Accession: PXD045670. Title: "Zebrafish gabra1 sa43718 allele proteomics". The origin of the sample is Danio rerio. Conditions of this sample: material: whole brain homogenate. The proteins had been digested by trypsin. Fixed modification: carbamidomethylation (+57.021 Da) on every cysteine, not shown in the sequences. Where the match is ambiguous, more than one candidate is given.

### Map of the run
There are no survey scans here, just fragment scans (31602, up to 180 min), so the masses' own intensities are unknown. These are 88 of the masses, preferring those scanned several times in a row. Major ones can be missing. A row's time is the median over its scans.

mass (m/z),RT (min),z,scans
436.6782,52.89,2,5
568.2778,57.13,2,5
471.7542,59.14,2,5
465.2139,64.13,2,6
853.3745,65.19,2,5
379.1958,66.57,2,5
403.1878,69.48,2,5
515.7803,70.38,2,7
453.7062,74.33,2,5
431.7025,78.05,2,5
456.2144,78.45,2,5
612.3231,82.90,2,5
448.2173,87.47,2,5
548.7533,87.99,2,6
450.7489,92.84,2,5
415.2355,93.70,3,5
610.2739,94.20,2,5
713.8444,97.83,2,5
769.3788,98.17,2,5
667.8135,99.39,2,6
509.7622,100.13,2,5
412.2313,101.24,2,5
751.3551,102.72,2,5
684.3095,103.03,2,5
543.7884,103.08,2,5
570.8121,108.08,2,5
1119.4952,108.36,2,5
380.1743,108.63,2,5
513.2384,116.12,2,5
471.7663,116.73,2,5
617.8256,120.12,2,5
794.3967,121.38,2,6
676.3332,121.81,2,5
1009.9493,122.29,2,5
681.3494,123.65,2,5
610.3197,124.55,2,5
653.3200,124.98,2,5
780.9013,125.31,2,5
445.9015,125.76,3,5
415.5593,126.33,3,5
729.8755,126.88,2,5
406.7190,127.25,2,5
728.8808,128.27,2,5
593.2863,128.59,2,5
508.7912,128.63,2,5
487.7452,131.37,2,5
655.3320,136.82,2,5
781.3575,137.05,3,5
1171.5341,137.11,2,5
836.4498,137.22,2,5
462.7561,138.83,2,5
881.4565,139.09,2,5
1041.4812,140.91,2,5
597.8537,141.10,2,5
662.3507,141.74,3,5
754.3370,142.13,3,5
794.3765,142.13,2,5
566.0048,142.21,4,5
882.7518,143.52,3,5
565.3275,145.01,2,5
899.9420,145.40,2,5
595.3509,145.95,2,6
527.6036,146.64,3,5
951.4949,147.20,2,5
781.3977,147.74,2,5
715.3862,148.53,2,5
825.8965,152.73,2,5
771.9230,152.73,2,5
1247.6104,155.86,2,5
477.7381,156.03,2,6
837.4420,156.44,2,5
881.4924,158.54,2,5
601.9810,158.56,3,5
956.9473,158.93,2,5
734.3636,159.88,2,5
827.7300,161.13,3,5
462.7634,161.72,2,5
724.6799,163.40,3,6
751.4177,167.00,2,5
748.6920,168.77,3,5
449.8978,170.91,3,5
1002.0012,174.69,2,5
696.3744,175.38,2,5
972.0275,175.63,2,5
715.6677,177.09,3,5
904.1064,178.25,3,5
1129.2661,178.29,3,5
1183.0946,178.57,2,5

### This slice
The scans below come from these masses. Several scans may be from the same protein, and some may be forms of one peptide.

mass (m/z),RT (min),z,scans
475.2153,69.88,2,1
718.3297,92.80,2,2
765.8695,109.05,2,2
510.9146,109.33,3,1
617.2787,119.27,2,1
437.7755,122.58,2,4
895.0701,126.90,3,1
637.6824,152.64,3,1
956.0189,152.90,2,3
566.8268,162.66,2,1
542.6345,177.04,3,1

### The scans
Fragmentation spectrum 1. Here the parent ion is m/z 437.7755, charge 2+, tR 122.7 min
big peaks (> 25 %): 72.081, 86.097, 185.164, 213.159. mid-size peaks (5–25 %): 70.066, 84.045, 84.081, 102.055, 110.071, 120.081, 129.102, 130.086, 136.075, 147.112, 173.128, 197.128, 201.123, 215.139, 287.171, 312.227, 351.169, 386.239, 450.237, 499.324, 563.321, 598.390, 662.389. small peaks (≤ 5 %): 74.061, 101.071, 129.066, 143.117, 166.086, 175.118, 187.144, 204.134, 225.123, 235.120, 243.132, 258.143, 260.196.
Putative peptide: VLVLVM(ox)GK
Match probability: 99%
Other possibilities: none
Protein: Profilin (pfn2a, Q7ZVJ0)
What each peak is: 72.081 [imm(V)], 84.081 [imm(K-NH3)], 86.097 [imm(L/I)], 129.102 [y1-H2O], 130.086 [y1-NH3], 147.112 [y1], 185.164 [a2], 204.134 [y2], 213.159 [b2], 287.171 [y3-CH4SO], 312.227 [b3], 351.169 [y3], 386.239 [y4-CH4SO], 450.237 [y4], 499.324 [y5-CH4SO], 563.321 [y5], 598.390 [y6-CH4SO], 662.389 [y6]

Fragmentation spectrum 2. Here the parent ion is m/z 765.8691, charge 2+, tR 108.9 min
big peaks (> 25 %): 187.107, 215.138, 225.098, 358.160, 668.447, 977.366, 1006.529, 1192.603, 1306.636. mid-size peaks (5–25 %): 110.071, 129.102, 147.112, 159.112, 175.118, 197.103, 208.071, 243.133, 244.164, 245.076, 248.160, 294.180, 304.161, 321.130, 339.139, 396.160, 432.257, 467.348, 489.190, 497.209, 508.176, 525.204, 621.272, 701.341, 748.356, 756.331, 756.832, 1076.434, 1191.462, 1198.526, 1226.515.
Putative peptide: SHNGEPTYNVSIGR
Match probability: 90%
Other possibilities: none
Protein: Profilin (pfn2a, Q7ZVJ0)
What each peak is: 110.071 [imm(H)], 159.112 [int(VS-CO)], 175.118 [y1], 187.107 [int(VS)], 197.103 [a2], 225.098 [b2], 321.130 [b3-H2O], 339.139 [b3], 396.160 [b4], 432.257 [y4], 497.209 [a5], 508.176 [b5-NH3], 525.204 [b5], 1006.529 [y9], 1192.603 [y11], 1306.636 [y12]

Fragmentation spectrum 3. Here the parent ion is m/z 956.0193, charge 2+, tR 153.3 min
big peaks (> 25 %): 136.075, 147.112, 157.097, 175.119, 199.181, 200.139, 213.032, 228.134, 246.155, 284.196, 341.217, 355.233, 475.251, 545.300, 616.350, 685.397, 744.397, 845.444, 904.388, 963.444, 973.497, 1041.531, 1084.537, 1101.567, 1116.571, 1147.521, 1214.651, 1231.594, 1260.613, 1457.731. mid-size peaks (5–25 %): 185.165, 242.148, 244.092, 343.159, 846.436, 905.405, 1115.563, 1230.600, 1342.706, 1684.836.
Putative peptide: IIGAVDQIQQTQAGLEAR
Match probability: 99%
Other possibilities: none
Protein: Caveolae-associated protein 1b (cavin1b, A6NA21)
What each peak is: 175.119 [y1], 199.181 [a2], 228.134 [int(GAV)], 242.148 [int(IGA)], 246.155 [y2], 284.196 [b3], 341.217 [int(IGAV)], 343.159 [int(VDQ)], 355.233 [b4], 545.300 [y5], 744.397 [y7], 845.444 [y8], 973.497 [y9], 1084.537 [y10-NH3], 1101.567 [y10], 1214.651 [y11], 1342.706 [y12], 1457.731 [y13]

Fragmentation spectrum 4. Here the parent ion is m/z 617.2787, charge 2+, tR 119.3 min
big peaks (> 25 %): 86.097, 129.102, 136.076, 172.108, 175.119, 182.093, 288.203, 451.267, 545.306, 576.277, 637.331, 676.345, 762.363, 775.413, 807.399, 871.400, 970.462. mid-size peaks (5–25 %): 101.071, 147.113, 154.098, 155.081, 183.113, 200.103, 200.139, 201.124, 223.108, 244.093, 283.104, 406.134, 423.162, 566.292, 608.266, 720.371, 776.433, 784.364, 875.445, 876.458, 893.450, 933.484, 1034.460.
Putative peptide: QAYSM(ox)ADYLR
Match probability: 90%
Other possibilities: none
Protein: Profilin (pfn2a, Q7ZVJ0)
What each peak is: 86.097 [imm(L/I)], 101.071 [a1], 136.076 [imm(Y)], 172.108 [a2], 175.119 [y1], 182.093 [b2-H2O], 200.103 [b2], 288.203 [y2], 451.267 [y3], 566.292 [y4], 637.331 [y5], 720.371 [y6-CH4SO], 784.364 [y6], 807.399 [y7-CH4SO], 871.400 [y7], 970.462 [y8-CH4SO], 1034.460 [y8]

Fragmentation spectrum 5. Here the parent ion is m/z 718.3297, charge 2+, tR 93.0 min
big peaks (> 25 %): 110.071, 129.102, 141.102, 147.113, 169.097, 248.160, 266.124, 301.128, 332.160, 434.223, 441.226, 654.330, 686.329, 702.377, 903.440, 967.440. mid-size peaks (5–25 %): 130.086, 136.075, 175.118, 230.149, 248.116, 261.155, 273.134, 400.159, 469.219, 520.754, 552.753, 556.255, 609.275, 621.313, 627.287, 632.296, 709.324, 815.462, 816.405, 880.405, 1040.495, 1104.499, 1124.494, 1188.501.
Putative peptide: PAYHSALM(ox)DADTK
Match probability: 99%
Other possibilities: none
Protein: Actin-related protein 2/3 complex subunit 3 (arpc3, Q6ZM62)
What each peak is: 110.071 [imm(H)], 129.102 [y1-H2O], 130.086 [y1-NH3], 136.075 [imm(Y)], 141.102 [a2], 147.113 [y1], 169.097 [b2], 230.149 [y2-H2O], 248.160 [y2], 273.134 [int(YH-CO)], 301.128 [int(YH)], 332.160 [b3], 434.223 [y4], 441.226 [a4], 469.219 [b4], 520.754 [y10-CH4SO 2+], 552.753 [y10 2+], 556.255 [b5], 609.275 [b6-H2O], 627.287 [b6], 686.329 [parent-CH4SO 2+], 709.324 [parent-H2O 2+], 816.405 [y8-CH4SO], 880.405 [y8], 903.440 [y9-CH4SO], 967.440 [y9], 1040.495 [y10-CH4SO], 1104.499 [y10], 1124.494 [b11-CH4SO], 1188.501 [b11]
Likely co-fragmented peptide: GAHQNIIPASTGAAK, 2+, precursor 718.39. Ions: 266.124 [b3], 621.313 [b6], 702.377 [y8], 815.462 [y9]

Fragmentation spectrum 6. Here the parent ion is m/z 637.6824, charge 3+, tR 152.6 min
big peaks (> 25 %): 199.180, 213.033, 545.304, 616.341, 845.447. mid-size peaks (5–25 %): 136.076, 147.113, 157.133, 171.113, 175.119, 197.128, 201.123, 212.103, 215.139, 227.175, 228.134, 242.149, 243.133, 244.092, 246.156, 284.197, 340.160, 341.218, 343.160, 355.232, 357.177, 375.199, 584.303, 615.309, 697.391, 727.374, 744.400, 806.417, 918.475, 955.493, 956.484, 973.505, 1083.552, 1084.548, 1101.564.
Same neutral mass as scan 3, in a different charge state. Shared peaks include that scan's b4, y1, y2, y5, y7, y8, y9 and y10.
Putative peptide: IIGAVDQIQQTQAGLEAR
Match probability: 99%
Other possibilities: none
Protein: Caveolae-associated protein 1b (cavin1b, A6NA21)
What each peak is: 171.113 [int(IG)], 175.119 [y1], 199.180 [a2], 215.139 [int(LE-CO)], 227.175 [b2], 228.134 [int(GAV)], 242.149 [int(QI)], 243.133 [int(LE)], 244.092 [int(DQ)], 246.156 [y2], 284.197 [b3], 341.218 [int(IGAV)], 343.160 [int(VDQ)], 355.232 [b4], 357.177 [int(DQI)], 375.199 [y3], 545.304 [y5], 616.341 [y6], 697.391 [b7], 727.374 [y7-NH3], 744.400 [y7], 845.447 [y8], 955.493 [y9-H2O], 956.484 [y9-NH3], 973.505 [y9], 1083.552 [y10-H2O], 1101.564 [y10]

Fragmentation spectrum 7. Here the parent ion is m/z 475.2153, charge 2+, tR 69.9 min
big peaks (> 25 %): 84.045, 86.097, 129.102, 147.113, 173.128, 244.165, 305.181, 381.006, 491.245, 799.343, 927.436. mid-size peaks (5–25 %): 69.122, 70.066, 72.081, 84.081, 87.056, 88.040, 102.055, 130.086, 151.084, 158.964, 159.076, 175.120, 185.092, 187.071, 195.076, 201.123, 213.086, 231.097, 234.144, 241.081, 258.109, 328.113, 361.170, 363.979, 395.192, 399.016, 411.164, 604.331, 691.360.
Putative peptide: QENSGAESK
Match probability: 75%
Other possibilities: something unlisted (25%)
Protein: Centrosomal protein of 170 kDa isoform X1 (cep170aa, A0AC58H4C3), if the peptide is right
What each peak is: 84.045 [imm(E-H2O)], 84.081 [imm(K-NH3)], 87.056 [imm(N)], 102.055 [imm(E)], 129.102 [y1-H2O], 130.086 [y1-NH3], 147.113 [y1], 234.144 [y2], 241.081 [b2-NH3], 258.109 [b2], 491.245 [y5]

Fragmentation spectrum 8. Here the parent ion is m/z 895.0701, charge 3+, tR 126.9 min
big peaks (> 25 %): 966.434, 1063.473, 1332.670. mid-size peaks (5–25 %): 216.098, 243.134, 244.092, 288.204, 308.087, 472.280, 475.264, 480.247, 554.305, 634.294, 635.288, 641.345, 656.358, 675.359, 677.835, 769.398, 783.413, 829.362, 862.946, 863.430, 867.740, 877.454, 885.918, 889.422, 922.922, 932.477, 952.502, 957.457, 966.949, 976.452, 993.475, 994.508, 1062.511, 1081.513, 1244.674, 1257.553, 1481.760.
Putative peptide: QSIEFM(ox)SGLQTSTGHSAETGENEAR
Match probability: 90%
Other possibilities: none
Protein: Bromodomain-containing 7 (brd7, B0S7E1)
What each peak is: 216.098 [b2], 829.362 [y16-NH3 2+], 922.922 [y18 2+], 966.434 [y19 2+], 976.452 [y9], 1063.473 [y10], 1257.553 [y12]

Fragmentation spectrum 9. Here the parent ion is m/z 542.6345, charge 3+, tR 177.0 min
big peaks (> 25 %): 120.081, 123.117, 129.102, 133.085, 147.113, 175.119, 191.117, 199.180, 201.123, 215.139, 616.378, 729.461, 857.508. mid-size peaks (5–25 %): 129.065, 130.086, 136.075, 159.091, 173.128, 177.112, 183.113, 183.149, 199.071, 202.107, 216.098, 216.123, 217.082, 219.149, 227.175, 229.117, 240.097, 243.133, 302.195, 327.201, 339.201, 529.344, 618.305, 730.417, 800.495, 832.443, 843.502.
Putative peptide: EQTPLQEALSQLIR
Match probability: 90%
Other possibilities: none
Protein: Bromodomain-containing 7 (brd7, B0S7E1)
What each peak is: 175.119 [y1], 240.097 [b2-H2O], 529.344 [y4], 616.378 [y5], 729.461 [y6], 800.495 [y7]

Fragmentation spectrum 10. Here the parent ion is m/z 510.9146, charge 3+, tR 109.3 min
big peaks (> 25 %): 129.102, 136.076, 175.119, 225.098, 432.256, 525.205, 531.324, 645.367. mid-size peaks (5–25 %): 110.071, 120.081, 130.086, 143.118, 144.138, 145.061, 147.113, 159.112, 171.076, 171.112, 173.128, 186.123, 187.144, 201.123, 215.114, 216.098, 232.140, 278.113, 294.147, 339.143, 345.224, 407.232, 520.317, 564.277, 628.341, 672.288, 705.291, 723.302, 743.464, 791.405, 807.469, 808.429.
The same neutral mass as scan 2, at another charge and at about the same time. The peaks in common include that scan's b2, b3, b5, y1 and y4.
Putative peptide: SHNGEPTYNVSIGR
Match probability: 99%
Other possibilities: none
Protein: Profilin (pfn2a, Q7ZVJ0)
What each peak is: 110.071 [imm(H)], 136.076 [imm(Y)], 143.118 [int(IG-CO)], 171.112 [int(IG)], 173.128 [int(SI-CO)], 175.119 [y1], 201.123 [int(SI)], 215.114 [y2-NH3], 225.098 [b2], 232.140 [y2], 278.113 [int(YN)], 339.143 [b3], 345.224 [y3], 432.256 [y4], 525.205 [b5], 531.324 [y5], 628.341 [y6-NH3], 645.367 [y6], 705.291 [b7-H2O], 723.302 [b7], 791.405 [y7-NH3], 808.429 [y7]
Likely co-fragmented peptide: SGASSIIIM(ox)K, 2+, precursor 511.78. Ions: 145.061 [b2], 147.113 [y1], 216.098 [b3], 294.147 [y2], 407.232 [y3], 520.317 [y4], 807.469 [y7]

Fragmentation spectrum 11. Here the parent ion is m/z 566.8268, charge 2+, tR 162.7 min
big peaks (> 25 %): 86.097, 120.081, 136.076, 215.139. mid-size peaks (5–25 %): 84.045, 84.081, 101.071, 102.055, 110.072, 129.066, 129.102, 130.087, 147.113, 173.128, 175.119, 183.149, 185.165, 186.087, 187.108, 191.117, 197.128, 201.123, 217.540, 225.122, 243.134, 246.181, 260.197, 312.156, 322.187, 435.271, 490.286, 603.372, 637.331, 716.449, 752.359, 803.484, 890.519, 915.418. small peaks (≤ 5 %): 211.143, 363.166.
Putative peptide: EISSILTELK
Match probability: 99%
Other possibilities: none
Protein: Centrosomal protein of 170 kDa isoform X1 (cep170aa, A0AC58H4C3)
What each peak is: 84.045 [imm(E-H2O)], 84.081 [imm(K-NH3)], 86.097 [imm(L/I)], 102.055 [a1], 129.102 [y1-H2O], 130.087 [y1-NH3], 147.113 [y1], 173.128 [int(IS-CO)], 201.123 [int(IS)], 215.139 [a2], 225.122 [b2-H2O], 243.134 [b2], 260.197 [y2], 312.156 [b3-H2O], 490.286 [y4], 603.372 [y5], 716.449 [y6], 803.484 [y7], 890.519 [y8]

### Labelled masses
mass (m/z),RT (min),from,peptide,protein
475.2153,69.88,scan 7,QENSGAESK (uncertain),"cep170aa, if the peptide is right"
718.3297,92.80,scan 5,PAYHSALM(ox)DADTK,arpc3
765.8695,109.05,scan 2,SHNGEPTYNVSIGR,pfn2a
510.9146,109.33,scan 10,SHNGEPTYNVSIGR,pfn2a
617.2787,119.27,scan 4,QAYSM(ox)ADYLR,pfn2a
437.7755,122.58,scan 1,VLVLVM(ox)GK,pfn2a
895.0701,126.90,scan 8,QSIEFM(ox)SGLQTSTGHSAETGENEAR,brd7
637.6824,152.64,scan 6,IIGAVDQIQQTQAGLEAR,cavin1b
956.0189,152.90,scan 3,IIGAVDQIQQTQAGLEAR,cavin1b
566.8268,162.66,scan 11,EISSILTELK,cep170aa
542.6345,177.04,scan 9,EQTPLQEALSQLIR,brd7

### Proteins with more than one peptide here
- Scans 1, 2, 4 and 10: 3 peptides of Profilin (pfn2a, Q7ZVJ0). These scans cover residues 91-104, 108-115 and 126-135 of its 139 residues.
- Scans 8 and 9: 2 peptides of Bromodomain-containing 7 (brd7, B0S7E1). These scans cover residues 126-139 and 236-260 of its 628 residues.